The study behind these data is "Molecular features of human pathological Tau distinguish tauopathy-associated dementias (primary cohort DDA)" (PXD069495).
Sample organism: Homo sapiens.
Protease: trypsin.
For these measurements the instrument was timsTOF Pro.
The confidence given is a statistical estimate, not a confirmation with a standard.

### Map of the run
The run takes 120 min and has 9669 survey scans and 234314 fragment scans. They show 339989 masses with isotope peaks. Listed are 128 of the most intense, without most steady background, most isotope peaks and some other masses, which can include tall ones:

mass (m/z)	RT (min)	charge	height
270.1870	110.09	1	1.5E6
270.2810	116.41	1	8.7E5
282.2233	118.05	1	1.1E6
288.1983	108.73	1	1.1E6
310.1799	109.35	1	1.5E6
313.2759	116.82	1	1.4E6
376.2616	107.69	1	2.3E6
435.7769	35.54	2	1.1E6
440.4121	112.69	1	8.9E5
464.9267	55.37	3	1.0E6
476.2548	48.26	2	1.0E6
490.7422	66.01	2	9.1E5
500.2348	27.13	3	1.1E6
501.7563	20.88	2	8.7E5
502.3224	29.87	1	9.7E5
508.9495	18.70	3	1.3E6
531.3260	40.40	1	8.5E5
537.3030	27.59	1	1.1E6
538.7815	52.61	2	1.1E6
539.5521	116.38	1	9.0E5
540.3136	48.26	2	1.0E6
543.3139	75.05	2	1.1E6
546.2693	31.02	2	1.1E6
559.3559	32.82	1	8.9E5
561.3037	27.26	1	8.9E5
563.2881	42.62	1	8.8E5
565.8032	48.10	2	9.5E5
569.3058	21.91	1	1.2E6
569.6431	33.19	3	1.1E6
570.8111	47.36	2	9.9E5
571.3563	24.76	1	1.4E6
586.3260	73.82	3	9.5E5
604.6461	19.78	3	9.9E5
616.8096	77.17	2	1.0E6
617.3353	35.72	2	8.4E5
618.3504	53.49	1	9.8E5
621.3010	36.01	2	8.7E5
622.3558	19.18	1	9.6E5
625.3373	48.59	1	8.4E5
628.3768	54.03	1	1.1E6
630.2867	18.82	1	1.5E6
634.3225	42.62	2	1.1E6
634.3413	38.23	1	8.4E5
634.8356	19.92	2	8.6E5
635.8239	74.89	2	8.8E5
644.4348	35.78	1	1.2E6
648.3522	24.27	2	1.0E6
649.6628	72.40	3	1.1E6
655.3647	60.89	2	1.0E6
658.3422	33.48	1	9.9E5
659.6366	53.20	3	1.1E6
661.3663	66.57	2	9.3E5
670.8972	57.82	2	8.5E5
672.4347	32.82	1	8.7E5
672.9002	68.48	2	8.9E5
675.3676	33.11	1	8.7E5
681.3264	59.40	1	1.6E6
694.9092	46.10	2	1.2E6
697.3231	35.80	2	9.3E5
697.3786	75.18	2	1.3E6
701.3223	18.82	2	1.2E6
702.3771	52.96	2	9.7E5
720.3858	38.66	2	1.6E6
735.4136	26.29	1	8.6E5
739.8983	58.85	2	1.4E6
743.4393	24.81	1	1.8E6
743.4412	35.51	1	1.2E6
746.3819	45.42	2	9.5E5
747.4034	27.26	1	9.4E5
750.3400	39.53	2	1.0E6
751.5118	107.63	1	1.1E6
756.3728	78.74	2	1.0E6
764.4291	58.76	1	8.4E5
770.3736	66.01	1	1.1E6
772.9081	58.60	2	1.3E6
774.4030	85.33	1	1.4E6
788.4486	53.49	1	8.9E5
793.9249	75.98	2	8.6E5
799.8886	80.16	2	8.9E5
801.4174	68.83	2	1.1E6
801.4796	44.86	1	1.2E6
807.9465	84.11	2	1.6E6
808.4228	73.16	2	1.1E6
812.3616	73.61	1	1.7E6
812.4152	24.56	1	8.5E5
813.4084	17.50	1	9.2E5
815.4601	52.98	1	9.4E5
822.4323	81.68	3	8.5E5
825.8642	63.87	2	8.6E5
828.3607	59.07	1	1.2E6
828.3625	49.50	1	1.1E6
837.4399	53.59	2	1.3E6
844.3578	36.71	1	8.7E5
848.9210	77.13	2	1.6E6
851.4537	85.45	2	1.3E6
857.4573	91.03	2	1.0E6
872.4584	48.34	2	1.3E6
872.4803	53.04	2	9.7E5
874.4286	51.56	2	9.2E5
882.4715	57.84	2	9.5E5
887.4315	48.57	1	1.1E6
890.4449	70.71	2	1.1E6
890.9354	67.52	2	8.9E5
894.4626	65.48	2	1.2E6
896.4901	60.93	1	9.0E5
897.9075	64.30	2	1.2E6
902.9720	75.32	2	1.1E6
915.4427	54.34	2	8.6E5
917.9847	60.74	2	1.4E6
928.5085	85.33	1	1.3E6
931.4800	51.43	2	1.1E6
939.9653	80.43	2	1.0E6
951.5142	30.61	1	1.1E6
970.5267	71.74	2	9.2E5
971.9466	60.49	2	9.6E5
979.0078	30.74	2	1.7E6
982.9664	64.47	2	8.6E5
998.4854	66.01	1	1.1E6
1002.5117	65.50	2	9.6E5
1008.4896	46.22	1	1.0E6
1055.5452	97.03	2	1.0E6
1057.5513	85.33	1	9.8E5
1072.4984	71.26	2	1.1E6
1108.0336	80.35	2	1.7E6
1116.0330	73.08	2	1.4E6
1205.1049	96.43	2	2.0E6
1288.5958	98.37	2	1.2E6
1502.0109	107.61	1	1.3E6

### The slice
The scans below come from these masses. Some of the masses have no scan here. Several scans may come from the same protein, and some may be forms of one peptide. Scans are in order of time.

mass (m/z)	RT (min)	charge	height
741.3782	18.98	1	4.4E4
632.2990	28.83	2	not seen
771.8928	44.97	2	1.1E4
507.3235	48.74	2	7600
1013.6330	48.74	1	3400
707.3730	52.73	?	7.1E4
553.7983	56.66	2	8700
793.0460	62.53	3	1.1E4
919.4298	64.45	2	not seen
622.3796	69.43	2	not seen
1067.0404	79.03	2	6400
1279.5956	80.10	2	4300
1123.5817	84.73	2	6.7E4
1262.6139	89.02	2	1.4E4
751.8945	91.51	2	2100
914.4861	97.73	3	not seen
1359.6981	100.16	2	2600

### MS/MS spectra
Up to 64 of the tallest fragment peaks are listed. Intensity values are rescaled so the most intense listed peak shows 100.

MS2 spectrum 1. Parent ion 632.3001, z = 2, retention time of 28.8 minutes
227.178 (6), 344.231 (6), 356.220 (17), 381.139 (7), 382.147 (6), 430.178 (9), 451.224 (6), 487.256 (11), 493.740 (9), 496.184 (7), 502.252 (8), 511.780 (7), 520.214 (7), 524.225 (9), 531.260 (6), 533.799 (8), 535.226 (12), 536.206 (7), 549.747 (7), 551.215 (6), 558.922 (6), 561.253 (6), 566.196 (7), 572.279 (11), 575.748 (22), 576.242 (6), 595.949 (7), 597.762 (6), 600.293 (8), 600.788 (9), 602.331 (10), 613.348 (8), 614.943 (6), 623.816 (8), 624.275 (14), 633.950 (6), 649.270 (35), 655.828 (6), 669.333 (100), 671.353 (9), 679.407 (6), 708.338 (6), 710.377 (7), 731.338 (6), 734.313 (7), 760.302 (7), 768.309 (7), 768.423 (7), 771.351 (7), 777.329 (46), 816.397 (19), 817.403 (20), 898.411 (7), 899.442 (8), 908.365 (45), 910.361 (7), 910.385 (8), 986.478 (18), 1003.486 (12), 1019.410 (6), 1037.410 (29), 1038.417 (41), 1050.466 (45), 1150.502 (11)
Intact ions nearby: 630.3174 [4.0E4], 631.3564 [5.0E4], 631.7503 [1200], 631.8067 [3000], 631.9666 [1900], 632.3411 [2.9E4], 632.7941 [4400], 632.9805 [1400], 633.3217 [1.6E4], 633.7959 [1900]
Fragment ions:
y4: 535.226
y5 +N: 649.270
y6 +Q: 777.329
y7 +M: 908.365
y8 +E: 1037.410
y9 +L: 1150.502
y9 2+: 575.748
b2 +IL: 227.178
b3 +E: 356.220
b4 +M: 487.256
y6-NH3: 760.302
y8-H2O: 1019.410
Potential peptides:
1. ILEMQNC[Propionamide]EGR (confidence 99%)
Source protein: Inositol polyphosphate 5-phosphatase K (INPP5K, Q9BT40)

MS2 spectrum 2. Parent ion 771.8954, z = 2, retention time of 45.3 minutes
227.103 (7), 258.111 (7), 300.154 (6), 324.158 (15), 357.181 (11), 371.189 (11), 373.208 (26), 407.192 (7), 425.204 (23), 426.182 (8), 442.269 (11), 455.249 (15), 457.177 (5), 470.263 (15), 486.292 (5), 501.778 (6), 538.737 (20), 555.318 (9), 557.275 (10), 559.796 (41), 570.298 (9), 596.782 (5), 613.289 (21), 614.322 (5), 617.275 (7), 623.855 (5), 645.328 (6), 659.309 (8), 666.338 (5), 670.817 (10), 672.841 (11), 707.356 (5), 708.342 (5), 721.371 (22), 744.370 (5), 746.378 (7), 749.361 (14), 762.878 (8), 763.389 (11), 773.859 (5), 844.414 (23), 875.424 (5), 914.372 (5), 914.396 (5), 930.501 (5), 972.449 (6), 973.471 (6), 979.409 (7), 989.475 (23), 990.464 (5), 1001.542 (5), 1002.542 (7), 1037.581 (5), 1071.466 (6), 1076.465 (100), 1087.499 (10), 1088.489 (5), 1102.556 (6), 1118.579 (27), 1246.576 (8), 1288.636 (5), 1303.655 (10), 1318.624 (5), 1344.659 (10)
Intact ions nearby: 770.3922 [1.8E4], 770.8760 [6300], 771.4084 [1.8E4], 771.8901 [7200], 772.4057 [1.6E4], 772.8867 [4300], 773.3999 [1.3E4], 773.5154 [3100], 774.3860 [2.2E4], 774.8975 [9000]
Fragment ions:
y5: 613.289
y10: 1118.579
y10 2+: 559.796
y12 +PE: 1344.659
y12 2+: 672.841
y13 2+ +P: 721.371
b4: 425.204
b9: 930.501
b4-H2O: 407.192
p-H2O 2+: 762.878
p-NH3 2+: 763.389
int PPE: 324.158
Potential peptides:
1. TPPEPPTPLPPEDR (confidence 90%)
Source protein: Tyrosine-protein phosphatase non-receptor type 5 (PTPN5, P54829)

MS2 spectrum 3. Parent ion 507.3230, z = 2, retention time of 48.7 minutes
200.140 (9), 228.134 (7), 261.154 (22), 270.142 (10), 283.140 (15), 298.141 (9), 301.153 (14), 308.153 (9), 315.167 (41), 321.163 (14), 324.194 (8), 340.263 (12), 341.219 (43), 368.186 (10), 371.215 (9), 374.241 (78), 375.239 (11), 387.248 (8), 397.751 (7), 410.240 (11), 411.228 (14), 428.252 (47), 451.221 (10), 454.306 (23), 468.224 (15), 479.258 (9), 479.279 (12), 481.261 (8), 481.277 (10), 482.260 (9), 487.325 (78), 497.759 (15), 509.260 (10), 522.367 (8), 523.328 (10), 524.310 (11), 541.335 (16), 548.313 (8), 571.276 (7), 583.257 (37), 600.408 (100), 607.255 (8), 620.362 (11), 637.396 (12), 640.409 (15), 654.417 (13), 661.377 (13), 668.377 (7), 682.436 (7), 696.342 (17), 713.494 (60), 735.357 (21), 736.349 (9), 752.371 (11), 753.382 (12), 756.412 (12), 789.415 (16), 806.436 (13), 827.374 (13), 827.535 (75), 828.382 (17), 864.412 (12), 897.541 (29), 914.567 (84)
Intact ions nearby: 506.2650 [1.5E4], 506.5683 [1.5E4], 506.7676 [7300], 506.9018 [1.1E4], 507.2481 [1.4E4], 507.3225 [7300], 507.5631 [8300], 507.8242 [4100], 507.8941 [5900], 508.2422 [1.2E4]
Fragment ions:
y2 +NK: 261.154
y3 +I: 374.241
y4 +L: 487.325
y5 +L: 600.408
y6 +I: 713.494
y7 +N: 827.535
y8 +S: 914.567
b3 +VSN: 301.153
b6 +ILL: 640.409
y8-NH3: 897.541
b3-H2O: 283.140
int NI-CO: 200.140
int NI: 228.134
int SNI: 315.167
int ILL: 340.263
int NIL: 341.219
int SNIL: 428.252
int NILL: 454.306
Potential peptides:
1. VSNILLINK (confidence 99%)
Source protein: Guanine deaminase (GDA, Q9Y2T3)

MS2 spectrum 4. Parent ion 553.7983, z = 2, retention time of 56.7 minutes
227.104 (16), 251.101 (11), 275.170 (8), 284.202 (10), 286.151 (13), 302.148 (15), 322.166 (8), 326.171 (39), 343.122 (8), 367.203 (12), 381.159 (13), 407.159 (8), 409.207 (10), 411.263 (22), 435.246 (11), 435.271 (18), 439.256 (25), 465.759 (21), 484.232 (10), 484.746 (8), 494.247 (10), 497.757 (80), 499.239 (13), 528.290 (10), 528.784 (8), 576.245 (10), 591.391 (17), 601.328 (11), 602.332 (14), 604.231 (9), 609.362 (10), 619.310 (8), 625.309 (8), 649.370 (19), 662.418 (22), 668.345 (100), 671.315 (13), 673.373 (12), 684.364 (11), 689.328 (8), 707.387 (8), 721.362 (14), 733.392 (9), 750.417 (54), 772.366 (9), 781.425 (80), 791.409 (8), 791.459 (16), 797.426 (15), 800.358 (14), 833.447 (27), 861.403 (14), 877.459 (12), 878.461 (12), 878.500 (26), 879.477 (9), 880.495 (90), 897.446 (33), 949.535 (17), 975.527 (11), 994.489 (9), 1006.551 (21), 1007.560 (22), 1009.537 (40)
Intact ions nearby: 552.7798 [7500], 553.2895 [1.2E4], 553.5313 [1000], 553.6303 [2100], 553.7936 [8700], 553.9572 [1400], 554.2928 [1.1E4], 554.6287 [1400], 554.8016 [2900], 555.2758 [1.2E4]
Fragment ions:
y3 +GYK: 367.203
y6 +LGM: 668.345
y7 +I: 781.425
y8 +V: 880.495
y9 +E: 1009.537
b2 +PE: 227.104
b3 +V: 326.171
b4 +I: 439.256
b6 +LG: 609.362
b8 +MG: 797.426
a4: 411.263
Potential peptides:
1. PEVILGMGYK (confidence 99%)
Source protein: Mitogen-activated protein kinase 10 (MAPK10, P53779) (or a close relative)

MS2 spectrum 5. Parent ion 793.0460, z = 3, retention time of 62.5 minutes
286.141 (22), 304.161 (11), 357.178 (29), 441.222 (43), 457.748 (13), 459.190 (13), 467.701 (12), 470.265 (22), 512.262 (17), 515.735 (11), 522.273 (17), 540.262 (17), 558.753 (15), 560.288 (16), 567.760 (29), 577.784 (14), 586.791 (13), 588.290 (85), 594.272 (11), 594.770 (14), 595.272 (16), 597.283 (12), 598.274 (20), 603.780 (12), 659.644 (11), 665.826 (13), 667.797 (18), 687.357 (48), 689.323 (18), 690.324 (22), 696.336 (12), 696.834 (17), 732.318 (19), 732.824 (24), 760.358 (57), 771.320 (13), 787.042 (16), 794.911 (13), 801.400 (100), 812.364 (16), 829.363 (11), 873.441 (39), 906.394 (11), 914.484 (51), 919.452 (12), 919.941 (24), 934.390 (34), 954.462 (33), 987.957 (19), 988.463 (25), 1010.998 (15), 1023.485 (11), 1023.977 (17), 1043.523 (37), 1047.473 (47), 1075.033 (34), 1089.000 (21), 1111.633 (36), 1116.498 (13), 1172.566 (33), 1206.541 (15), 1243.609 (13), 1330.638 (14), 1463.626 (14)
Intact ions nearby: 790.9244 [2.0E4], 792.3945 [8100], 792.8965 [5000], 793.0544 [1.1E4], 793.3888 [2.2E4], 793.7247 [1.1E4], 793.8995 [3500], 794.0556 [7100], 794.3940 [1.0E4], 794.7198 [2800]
Fragment ions:
y2 +ER: 304.161
y3 +H: 441.222
y4 +F: 588.290
y5 +V: 687.357
y6 +N: 801.400
y7 +L: 914.484
y7 2+: 457.748
y8 +E: 1043.523
y8 2+: 522.273
y9 +E: 1172.566
y9 2+: 586.791
y10 +A: 1243.609
y11 +S: 1330.638
y11 2+: 665.826
y16 2+: 987.957
y17 2+ +A: 1023.485
y18 2+ +M: 1089.000
b5: 540.262
b6 +G: 597.283
b7 +C[Propionamide]: 771.320
b8 +Y: 934.390
b8 2+: 467.701
b9 +L: 1047.473
b10 2+ +S: 567.760
b12 2+ +AE: 667.797
b13 +E: 1463.626
b13 2+: 732.318
y9-H2O 2+: 577.784
b10-H2O: 1116.498
b10-H2O 2+: 558.753
b11-H2O 2+: 594.272
a5: 512.262
a8: 906.394
p-H2O 3+: 787.042
int ELN: 357.178
b11-H2O 2+ 13C: 594.770
b11-H2O 2+ 13C2: 595.272
b13 2+ 13C: 732.824
y16 2+ 13C: 988.463
Potential peptides:
1. TVMAHGC[Propionamide]YLSAEELNVFHER (confidence 99%)
Source protein: Guanine deaminase (GDA, Q9Y2T3)

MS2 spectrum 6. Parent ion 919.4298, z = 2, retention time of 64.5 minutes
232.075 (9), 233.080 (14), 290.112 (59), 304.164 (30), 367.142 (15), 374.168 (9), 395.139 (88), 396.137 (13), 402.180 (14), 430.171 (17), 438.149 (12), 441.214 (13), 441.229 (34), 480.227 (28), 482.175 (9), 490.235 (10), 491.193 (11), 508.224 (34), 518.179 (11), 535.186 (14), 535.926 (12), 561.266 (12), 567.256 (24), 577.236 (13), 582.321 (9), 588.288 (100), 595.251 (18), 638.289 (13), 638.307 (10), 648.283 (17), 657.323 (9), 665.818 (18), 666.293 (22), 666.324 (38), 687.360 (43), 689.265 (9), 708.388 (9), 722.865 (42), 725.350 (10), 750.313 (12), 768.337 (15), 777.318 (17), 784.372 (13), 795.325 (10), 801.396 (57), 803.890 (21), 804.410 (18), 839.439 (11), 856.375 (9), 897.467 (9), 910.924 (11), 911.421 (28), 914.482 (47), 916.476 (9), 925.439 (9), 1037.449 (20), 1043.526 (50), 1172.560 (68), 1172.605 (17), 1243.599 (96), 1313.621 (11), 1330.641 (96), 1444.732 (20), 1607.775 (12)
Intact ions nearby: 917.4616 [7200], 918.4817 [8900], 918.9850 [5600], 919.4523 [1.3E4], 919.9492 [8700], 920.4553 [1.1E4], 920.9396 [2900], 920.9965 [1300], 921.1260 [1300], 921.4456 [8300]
Against scan 5, this peptide measures about 539.27 Da lighter. The peaks in common include scan 5's y5, y6, y7, y8, y9, y10, y11 and y11 2+.
Fragment ions:
y2 +ER: 304.164
y3 +H: 441.214
y4 +F: 588.288
y5 +V: 687.360
y6 +N: 801.396
y7 +L: 914.482
y8 +E: 1043.526
y9 +E: 1172.560
y10 +A: 1243.599
y11 +S: 1330.641
y11 2+: 665.818
y13 2+ +YL: 803.890
b2 +GC[Propionamide]: 232.075
b3 +Y: 395.139
b4 +L: 508.224
b5 +S: 595.251
b6 +A: 666.293
b7 +E: 795.325
b9 +EL: 1037.449
y6-NH3: 784.372
y7-NH3: 897.467
y11-NH3: 1313.621
b5-H2O: 577.236
b6-H2O: 648.283
b7-H2O: 777.318
a3: 367.142
a4: 480.227
a5: 567.256
p-NH3 2+: 910.924
Potential peptides:
1. GC[Propionamide]YLSAEELNVFHER (confidence 99%)
Source protein: Guanine deaminase (GDA, Q9Y2T3)

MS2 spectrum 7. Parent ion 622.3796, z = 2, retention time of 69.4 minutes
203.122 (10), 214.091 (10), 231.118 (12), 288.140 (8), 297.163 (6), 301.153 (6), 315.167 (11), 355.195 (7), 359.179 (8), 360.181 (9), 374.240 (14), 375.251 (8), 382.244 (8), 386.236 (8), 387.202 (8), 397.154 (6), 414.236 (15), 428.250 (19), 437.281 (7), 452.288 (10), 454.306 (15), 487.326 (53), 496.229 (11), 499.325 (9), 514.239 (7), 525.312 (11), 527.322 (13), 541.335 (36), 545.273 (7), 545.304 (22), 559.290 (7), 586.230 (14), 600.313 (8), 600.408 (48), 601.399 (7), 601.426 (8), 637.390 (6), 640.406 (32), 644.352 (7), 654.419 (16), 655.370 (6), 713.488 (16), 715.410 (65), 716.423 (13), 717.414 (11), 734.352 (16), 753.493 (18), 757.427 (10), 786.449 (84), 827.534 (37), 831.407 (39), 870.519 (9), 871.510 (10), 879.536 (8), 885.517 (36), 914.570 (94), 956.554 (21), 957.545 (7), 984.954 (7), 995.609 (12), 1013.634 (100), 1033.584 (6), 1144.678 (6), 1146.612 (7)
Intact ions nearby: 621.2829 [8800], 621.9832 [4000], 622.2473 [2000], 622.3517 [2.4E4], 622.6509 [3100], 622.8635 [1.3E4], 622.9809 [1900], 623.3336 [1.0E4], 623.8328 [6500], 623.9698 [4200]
Against scan 3, this peptide measures about 230.11 Da heavier. The peaks in common include scan 3's y3, y4, y5, y6, y7 and y8. Shifted by that mass: scan 3's b6 to 870.519 (b8 here).
Fragment ions:
y3 +INK: 374.240
y4 +L: 487.326
y5 +L: 600.408
y6 +I: 713.488
y7 +N: 827.534
y8 +S: 914.570
y9 +V: 1013.634
y10 +M: 1144.678
b2 +VM: 231.118
b6: 644.352
b7 +L: 757.427
b8 +L: 870.519
y9-H2O: 995.609
b5-NH3: 514.239
a2: 203.122
int VSN: 301.153
int SNI: 315.167
int VSNI: 414.236
int SNIL: 428.250
int NILL: 454.306
Potential peptides:
1. VMVSNILLINK (confidence 99%)
Source protein: Guanine deaminase (GDA, Q9Y2T3)

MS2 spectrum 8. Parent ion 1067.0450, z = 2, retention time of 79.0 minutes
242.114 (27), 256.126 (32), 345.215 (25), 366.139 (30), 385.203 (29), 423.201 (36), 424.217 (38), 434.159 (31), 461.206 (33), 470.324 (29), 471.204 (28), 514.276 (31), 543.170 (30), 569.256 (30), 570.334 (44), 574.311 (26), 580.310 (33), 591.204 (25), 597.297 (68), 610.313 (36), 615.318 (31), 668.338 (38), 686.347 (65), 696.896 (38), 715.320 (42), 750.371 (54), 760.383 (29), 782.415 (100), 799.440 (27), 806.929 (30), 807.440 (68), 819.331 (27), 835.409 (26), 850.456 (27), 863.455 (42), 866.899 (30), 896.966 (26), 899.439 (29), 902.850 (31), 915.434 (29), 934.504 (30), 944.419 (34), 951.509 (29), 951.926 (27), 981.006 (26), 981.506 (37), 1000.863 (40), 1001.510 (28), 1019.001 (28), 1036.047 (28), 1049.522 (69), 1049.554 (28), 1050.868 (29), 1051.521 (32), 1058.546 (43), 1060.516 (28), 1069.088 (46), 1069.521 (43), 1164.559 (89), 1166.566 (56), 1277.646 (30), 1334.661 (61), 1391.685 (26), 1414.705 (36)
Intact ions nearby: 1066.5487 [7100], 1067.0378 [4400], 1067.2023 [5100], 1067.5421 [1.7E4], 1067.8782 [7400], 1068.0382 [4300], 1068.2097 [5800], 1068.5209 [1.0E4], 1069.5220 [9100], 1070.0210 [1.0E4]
Fragment ions:
y7: 750.371
y8 +I: 863.455
y10 +GE: 1049.522
y11 +D: 1164.559
y12 +L: 1277.646
y13 +G: 1334.661
y20 2+: 981.006
b7: 615.318
b8 +A: 686.347
b9 +L: 799.440
b7-H2O: 597.297
b8-H2O: 668.338
b9-NH3: 782.415
b11-H2O: 951.509
p-NH3 2+: 1058.546
y20 2+ 13C: 981.506
Potential peptides:
1. ATLGGSQALGLDGEIGNFEVGK (confidence 90%)
Source protein: Guanine deaminase (GDA, Q9Y2T3)

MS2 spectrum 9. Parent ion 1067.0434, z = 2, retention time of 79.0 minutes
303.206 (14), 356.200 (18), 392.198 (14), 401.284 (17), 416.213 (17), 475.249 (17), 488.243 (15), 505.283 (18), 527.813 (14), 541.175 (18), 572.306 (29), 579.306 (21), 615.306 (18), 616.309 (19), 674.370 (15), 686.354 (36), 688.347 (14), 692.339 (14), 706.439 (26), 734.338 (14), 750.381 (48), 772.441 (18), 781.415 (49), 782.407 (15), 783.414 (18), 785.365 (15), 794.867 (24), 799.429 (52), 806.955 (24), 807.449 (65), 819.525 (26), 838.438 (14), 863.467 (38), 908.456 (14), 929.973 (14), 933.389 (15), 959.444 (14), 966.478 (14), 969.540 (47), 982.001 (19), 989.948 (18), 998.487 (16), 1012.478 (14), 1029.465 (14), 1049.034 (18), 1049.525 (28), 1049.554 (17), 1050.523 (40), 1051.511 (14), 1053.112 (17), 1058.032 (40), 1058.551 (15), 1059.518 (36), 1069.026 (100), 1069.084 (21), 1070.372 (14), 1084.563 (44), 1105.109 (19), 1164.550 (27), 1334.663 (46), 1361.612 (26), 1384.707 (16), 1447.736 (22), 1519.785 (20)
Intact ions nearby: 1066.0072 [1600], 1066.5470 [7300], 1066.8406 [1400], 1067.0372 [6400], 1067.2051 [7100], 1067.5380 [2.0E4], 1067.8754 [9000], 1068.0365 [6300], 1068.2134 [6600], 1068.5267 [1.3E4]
The same precursor as scan 8 and at about the same time. The peaks in common include scan 8's b7, b8, b9, y7, y8, y10, y11 and y13.
Fragment ions:
y3 +VGK: 303.206
y5 +FE: 579.306
y7 +GN: 750.381
y8 +I: 863.467
y10 +GE: 1049.525
y11 +D: 1164.550
y13 +GL: 1334.663
y14 +L: 1447.736
b7: 615.306
b8 +A: 686.354
b9 +L: 799.429
b11 +GL: 969.540
b12 +D: 1084.563
b9-H2O: 781.415
b9-NH3: 782.407
b10-H2O: 838.438
p-H2O 2+: 1058.032
p-NH3 2+: 1058.551
Potential peptides:
1. ATLGGSQALGLDGEIGNFEVGK (confidence 90%)
Source protein: Guanine deaminase (GDA, Q9Y2T3)

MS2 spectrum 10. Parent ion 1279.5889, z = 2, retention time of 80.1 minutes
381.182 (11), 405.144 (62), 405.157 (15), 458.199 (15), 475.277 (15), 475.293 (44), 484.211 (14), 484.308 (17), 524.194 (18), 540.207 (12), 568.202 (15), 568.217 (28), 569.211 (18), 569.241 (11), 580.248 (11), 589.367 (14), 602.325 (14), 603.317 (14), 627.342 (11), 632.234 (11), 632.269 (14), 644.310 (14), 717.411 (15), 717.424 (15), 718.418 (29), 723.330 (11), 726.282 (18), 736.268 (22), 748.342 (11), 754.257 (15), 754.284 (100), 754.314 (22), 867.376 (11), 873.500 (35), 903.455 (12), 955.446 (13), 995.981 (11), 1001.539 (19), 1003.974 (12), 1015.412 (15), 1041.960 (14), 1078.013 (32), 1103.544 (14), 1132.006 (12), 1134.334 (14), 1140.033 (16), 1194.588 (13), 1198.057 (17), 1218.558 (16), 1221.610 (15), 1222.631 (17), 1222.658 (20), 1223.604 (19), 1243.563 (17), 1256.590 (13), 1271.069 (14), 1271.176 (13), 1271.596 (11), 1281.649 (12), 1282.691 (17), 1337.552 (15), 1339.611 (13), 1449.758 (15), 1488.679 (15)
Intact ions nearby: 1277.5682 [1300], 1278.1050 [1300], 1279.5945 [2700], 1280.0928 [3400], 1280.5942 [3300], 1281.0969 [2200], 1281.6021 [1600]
Fragment ions:
y4: 475.293
y6 +EI: 717.411
y8 +GV: 873.500
y11 +AYD: 1222.631
y13 +QV: 1449.758
y17 2+: 995.981
b3 +C[Propionamide]TE: 405.144
b4 +Y: 568.202
b5 +W: 754.284
b5-H2O: 736.268
a4: 540.207
p-NH3 2+: 1271.069
Potential peptides:
1. C[Propionamide]TEYWPEEQVAYDGVEITVQK (confidence 90%)
Source protein: Tyrosine-protein phosphatase non-receptor type 5 (PTPN5, P54829)

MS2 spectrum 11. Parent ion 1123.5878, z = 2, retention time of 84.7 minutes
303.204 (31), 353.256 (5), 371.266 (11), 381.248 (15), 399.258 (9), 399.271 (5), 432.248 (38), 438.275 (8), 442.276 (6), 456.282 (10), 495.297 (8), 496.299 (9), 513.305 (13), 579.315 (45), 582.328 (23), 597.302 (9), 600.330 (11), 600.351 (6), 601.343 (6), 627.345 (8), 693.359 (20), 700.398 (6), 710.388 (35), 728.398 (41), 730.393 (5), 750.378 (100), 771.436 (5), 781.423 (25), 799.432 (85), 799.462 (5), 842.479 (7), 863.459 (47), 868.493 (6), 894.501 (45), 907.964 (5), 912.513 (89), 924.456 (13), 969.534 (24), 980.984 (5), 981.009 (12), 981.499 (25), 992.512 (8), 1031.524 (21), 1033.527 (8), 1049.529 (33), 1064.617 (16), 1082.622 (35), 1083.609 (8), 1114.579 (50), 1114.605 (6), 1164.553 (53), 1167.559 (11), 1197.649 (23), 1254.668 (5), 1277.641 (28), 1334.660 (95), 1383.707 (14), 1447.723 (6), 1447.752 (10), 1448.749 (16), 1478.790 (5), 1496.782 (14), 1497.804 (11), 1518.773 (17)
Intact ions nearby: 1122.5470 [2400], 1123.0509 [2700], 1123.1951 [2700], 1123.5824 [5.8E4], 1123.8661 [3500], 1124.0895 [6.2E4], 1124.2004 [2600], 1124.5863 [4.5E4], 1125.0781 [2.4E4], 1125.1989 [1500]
Against scan 8, the neutral mass is about 113.09 Da heavier. The peaks in common include scan 8's y7, y8, y10, y11, y12, y13 and y20 2+. Moved by the same mass: scan 8's b7 to 728.398 (b8 here), b8 to 799.432 (b9 here), b9 to 912.513 (b10 here).
Fragment ions:
y3 +VGK: 303.204
y4 +E: 432.248
y5 +F: 579.315
y6 +N: 693.359
y7 +G: 750.378
y8 +I: 863.459
y9 +E: 992.512
y10 +G: 1049.529
y11 +D: 1164.553
y12 +L: 1277.641
y13 +G: 1334.660
y14 +L: 1447.752
y15 +A: 1518.773
y19 2+: 924.456
y20 2+ +L: 981.009
y21 2+ +T: 1031.524
b4: 399.258
b5 +G: 456.282
b6 +G: 513.305
b7 +S: 600.330
b8 +Q: 728.398
b9 +A: 799.432
b10 +L: 912.513
b11 +G: 969.534
b12 +L: 1082.622
b13 +D: 1197.649
b14 +G: 1254.668
b15 +E: 1383.707
b16 +I: 1496.782
b4-H2O: 381.248
b5-H2O: 438.275
b6-H2O: 495.297
b7-H2O: 582.328
b8-H2O: 710.388
b9-H2O: 781.423
b10-H2O: 894.501
b12-H2O: 1064.617
b16-H2O: 1478.790
a4: 371.266
a8: 700.398
a9: 771.436
p-H2O 2+: 1114.579
y14 13C: 1448.749
Potential peptides:
1. LATLGGSQALGLDGEIGNFEVGK (confidence 99%)
Source protein: Guanine deaminase (GDA, Q9Y2T3)

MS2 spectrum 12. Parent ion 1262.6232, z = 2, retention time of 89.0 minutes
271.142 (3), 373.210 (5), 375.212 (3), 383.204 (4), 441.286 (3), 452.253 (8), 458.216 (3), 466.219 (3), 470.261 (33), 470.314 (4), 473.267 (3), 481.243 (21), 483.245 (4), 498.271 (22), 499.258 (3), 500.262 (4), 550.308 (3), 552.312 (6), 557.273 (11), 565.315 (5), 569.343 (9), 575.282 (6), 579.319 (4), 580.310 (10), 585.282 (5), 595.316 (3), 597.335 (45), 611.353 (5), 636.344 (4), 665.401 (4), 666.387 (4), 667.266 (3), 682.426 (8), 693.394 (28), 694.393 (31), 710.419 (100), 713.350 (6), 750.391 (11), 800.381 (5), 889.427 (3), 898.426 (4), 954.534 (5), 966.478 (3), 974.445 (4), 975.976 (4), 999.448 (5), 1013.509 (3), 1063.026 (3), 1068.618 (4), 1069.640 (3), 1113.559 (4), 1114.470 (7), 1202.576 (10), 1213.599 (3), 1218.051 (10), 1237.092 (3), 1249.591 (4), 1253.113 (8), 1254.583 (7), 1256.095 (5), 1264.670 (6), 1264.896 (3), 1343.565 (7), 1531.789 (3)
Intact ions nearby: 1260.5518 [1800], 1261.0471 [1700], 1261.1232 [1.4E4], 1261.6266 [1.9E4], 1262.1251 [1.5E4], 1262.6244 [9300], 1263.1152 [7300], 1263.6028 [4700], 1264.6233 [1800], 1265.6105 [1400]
Fragment ions:
y4: 565.315
y5 +A: 636.344
y6 +N: 750.391
y9 +SYI: 1113.559
b5: 575.282
b9: 999.448
b10 +D: 1114.470
y17-H2O 2+: 966.478
b5-H2O: 557.273
Potential peptides:
1. VC[Propionamide]LTSPDPDDPLSSYINANYIR (confidence 90%)
Source protein: Tyrosine-protein phosphatase non-receptor type 5 (PTPN5, P54829)
Probable second peptide in the scan: GNVQVVIPFLTESYSSSQDPPEK/2 at m/z 1261.12, with b3 271.142, y3 373.210, y4 470.261, b6 597.335, b7 710.419, y7 800.381, b9 954.534, y9 974.445

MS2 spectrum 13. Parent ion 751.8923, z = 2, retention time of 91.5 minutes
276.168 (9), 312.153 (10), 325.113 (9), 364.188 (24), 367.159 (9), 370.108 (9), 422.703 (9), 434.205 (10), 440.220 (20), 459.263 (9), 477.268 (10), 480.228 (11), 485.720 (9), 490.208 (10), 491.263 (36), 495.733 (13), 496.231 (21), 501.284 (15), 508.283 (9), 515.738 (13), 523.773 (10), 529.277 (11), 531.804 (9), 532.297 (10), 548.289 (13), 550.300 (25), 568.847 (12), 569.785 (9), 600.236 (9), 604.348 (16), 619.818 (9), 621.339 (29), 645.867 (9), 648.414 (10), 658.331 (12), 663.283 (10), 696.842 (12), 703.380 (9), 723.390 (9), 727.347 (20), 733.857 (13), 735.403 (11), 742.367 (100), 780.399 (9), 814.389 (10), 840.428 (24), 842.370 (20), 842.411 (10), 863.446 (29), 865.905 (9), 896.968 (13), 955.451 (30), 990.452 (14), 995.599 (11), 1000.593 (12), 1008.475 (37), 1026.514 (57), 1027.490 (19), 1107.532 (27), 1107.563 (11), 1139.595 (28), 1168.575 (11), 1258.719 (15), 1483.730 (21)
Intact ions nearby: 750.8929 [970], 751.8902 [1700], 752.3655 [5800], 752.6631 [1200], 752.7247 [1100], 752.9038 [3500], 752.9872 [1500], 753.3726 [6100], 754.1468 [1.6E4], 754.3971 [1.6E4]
Fragment ions:
y4: 491.263
y5 +L: 604.348
y7 +QM: 863.446
y8 +Y: 1026.514
y9 +L: 1139.595
b3 +SYL: 364.188
b4 +L: 477.268
b4-H2O: 459.263
Potential peptides:
1. SYLLYQMLC[Propionamide]GIK (confidence 99%)
Source protein: Mitogen-activated protein kinase 10 (MAPK10, P53779) (or a close relative)

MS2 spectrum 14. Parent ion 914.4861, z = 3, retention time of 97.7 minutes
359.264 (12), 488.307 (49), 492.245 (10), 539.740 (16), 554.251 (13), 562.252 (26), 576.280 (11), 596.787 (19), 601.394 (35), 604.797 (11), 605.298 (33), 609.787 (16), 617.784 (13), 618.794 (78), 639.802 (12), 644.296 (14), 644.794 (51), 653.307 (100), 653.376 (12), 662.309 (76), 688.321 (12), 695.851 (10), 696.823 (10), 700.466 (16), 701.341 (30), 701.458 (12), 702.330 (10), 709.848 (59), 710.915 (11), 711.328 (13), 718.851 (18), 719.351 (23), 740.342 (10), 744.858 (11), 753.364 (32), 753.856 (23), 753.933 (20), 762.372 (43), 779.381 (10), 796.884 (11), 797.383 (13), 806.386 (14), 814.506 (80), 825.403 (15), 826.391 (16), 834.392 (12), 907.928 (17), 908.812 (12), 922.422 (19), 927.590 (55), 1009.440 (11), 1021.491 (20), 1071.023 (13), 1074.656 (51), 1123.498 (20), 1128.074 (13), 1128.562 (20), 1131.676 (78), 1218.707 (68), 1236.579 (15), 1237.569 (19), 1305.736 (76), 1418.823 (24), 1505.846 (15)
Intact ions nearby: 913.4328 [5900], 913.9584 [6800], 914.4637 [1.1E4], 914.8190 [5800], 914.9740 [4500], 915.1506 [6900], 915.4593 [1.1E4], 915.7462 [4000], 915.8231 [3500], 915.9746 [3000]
Fragment ions:
y3 +VLK: 359.264
y4 +E: 488.307
y5 +L: 601.394
y6 +V: 700.466
y7 +N: 814.506
y8 +L: 927.590
y9 +F: 1074.656
y10 +G: 1131.676
y11 +S: 1218.707
y12 +S: 1305.736
y12 2+: 653.376
y13 +L: 1418.823
y14 +S: 1505.846
b7: 711.328
b9 +PN: 922.422
b10 +S: 1009.440
b11 +N: 1123.498
b11 2+: 562.252
b12 +L: 1236.579
b12 2+: 618.794
b13 2+ +S: 662.309
b14 2+ +L: 718.851
b15 2+ +S: 762.372
b17 2+ +SG: 834.392
b18 2+ +F: 907.928
b20 2+ +LN: 1021.491
b21 2+ +V: 1071.023
b12-H2O 2+: 609.787
b13-H2O 2+: 653.307
b14-H2O 2+: 709.848
b15-H2O 2+: 753.364
b15-NH3 2+: 753.856
b16-H2O 2+: 796.884
b16-NH3 2+: 797.383
p-NH3 3+: 908.812
b14 2+ 13C: 719.351
Potential peptides:
1. GASIAHC[Propionamide]PNSNLSLSSGFLNVLEVLK (confidence 99%)
Source protein: Guanine deaminase (GDA, Q9Y2T3)

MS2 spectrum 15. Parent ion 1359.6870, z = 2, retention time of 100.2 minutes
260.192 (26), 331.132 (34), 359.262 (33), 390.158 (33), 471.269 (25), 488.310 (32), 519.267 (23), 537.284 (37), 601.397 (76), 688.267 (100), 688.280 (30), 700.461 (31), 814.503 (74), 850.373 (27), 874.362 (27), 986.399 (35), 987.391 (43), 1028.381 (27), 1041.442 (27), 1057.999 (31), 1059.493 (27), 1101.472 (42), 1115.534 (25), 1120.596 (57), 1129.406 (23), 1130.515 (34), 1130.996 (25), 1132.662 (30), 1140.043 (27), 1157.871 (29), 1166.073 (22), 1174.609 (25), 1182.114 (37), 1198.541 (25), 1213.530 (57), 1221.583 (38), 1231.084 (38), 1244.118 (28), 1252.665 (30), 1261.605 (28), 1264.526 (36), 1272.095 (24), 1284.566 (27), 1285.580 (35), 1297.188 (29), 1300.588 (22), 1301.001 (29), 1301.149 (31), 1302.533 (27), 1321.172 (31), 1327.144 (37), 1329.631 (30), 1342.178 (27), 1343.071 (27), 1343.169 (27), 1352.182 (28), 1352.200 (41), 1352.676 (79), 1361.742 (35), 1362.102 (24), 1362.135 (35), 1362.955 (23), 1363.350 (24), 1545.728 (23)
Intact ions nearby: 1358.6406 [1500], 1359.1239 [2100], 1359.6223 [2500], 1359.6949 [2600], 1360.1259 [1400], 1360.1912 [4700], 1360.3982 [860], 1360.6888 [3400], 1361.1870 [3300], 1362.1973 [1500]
Fragment ions:
y2 +LK: 260.192
y3 +V: 359.262
y4 +E: 488.310
y5 +L: 601.397
y6 +V: 700.461
y7 +N: 814.503
b6: 537.284
b7 +C[Trioxidation]: 688.267
b10 +PNS: 986.399
b12 +NL: 1213.530
b21 2+: 1059.493
b6-H2O: 519.267
b24-NH3 2+: 1221.583
Potential peptides:
1. GASIAHC[Trioxidation]PNSNLSLSSGFLNVLEVLK (confidence 40%)
2. other (confidence 60%)
Source protein: Guanine deaminase (GDA, Q9Y2T3), if the peptide is right

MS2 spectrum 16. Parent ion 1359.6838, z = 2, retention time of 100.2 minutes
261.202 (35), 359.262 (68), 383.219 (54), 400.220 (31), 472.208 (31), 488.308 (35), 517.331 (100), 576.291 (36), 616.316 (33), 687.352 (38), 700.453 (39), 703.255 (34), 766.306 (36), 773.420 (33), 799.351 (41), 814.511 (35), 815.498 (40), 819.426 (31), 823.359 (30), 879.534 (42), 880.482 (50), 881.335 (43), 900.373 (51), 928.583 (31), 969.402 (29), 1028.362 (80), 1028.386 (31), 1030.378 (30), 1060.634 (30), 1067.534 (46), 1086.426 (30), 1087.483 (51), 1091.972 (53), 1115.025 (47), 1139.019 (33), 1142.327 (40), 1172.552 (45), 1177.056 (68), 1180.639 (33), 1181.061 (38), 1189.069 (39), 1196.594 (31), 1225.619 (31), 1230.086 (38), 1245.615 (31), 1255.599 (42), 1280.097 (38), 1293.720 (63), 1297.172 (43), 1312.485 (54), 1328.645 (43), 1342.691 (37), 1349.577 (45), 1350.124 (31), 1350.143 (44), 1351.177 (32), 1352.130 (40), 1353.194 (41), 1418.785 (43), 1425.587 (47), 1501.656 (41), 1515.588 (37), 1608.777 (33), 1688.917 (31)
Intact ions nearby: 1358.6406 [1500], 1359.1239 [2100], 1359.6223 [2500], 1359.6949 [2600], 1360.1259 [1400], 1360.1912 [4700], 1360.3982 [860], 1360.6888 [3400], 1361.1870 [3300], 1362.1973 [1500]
Fragment ions:
y3 +VLK: 359.262
y4 +E: 488.308
y6 +VL: 700.453
y7 +N: 814.511
b5: 400.220
b24 2+: 1230.086
p-NH3 2+: 1351.177
Potential peptides:
1. GASIAHC[Trioxidation]PNSNLSLSSGFLNVLEVLK (confidence 25%)
2. LRWQASSLPADDLC[Propionamide]TENAIM[Oxidation]LKR (confidence 5%)
3. other (confidence 70%)
The fragments do not clearly separate these candidates.
Source protein: Guanine deaminase (GDA, Q9Y2T3), if the peptide is right

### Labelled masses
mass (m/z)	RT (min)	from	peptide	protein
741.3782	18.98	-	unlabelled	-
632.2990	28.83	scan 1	ILEMQNC[Propionamide]EGR	INPP5K
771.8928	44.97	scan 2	TPPEPPTPLPPEDR	PTPN5
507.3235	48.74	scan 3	VSNILLINK	GDA
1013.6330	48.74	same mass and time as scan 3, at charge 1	VSNILLINK	GDA
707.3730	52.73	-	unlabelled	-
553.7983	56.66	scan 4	PEVILGMGYK	MAPK10 (or a close relative)
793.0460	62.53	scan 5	TVMAHGC[Propionamide]YLSAEELNVFHER	GDA
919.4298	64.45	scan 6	GC[Propionamide]YLSAEELNVFHER	GDA
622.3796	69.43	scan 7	VMVSNILLINK	GDA
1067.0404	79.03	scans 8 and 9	ATLGGSQALGLDGEIGNFEVGK	GDA
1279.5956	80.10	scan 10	C[Propionamide]TEYWPEEQVAYDGVEITVQK	PTPN5
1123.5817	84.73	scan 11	LATLGGSQALGLDGEIGNFEVGK	GDA
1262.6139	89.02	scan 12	VC[Propionamide]LTSPDPDDPLSSYINANYIR	PTPN5
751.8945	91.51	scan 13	SYLLYQMLC[Propionamide]GIK	MAPK10 (or a close relative)
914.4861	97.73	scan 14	GASIAHC[Propionamide]PNSNLSLSSGFLNVLEVLK	GDA
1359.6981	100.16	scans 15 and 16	GASIAHC[Trioxidation]PNSNLSLSSGFLNVLEVLK (only a guess)	GDA, if the peptide is right

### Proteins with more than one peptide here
- Scans 2, 10 and 12: 3 peptides of Tyrosine-protein phosphatase non-receptor type 5 (PTPN5, P54829). These scans cover residues 168-181, 339-360 and 408-428 of its 565 residues.
- Scans 3, 5, 6, 7, 8, 9, 11 and 14: 7 peptides of Guanine deaminase (GDA, Q9Y2T3). These scans cover residues 275-320, 347-357 and 371-393 of its 454 residues. Scans 15 and 16 may belong here too.
- Scans 4 and 13: 2 peptides of Mitogen-activated protein kinase 10 (MAPK10, P53779). These scans cover residues 167-178 and 232-241 of its 464 residues. Each could also come from a close relative.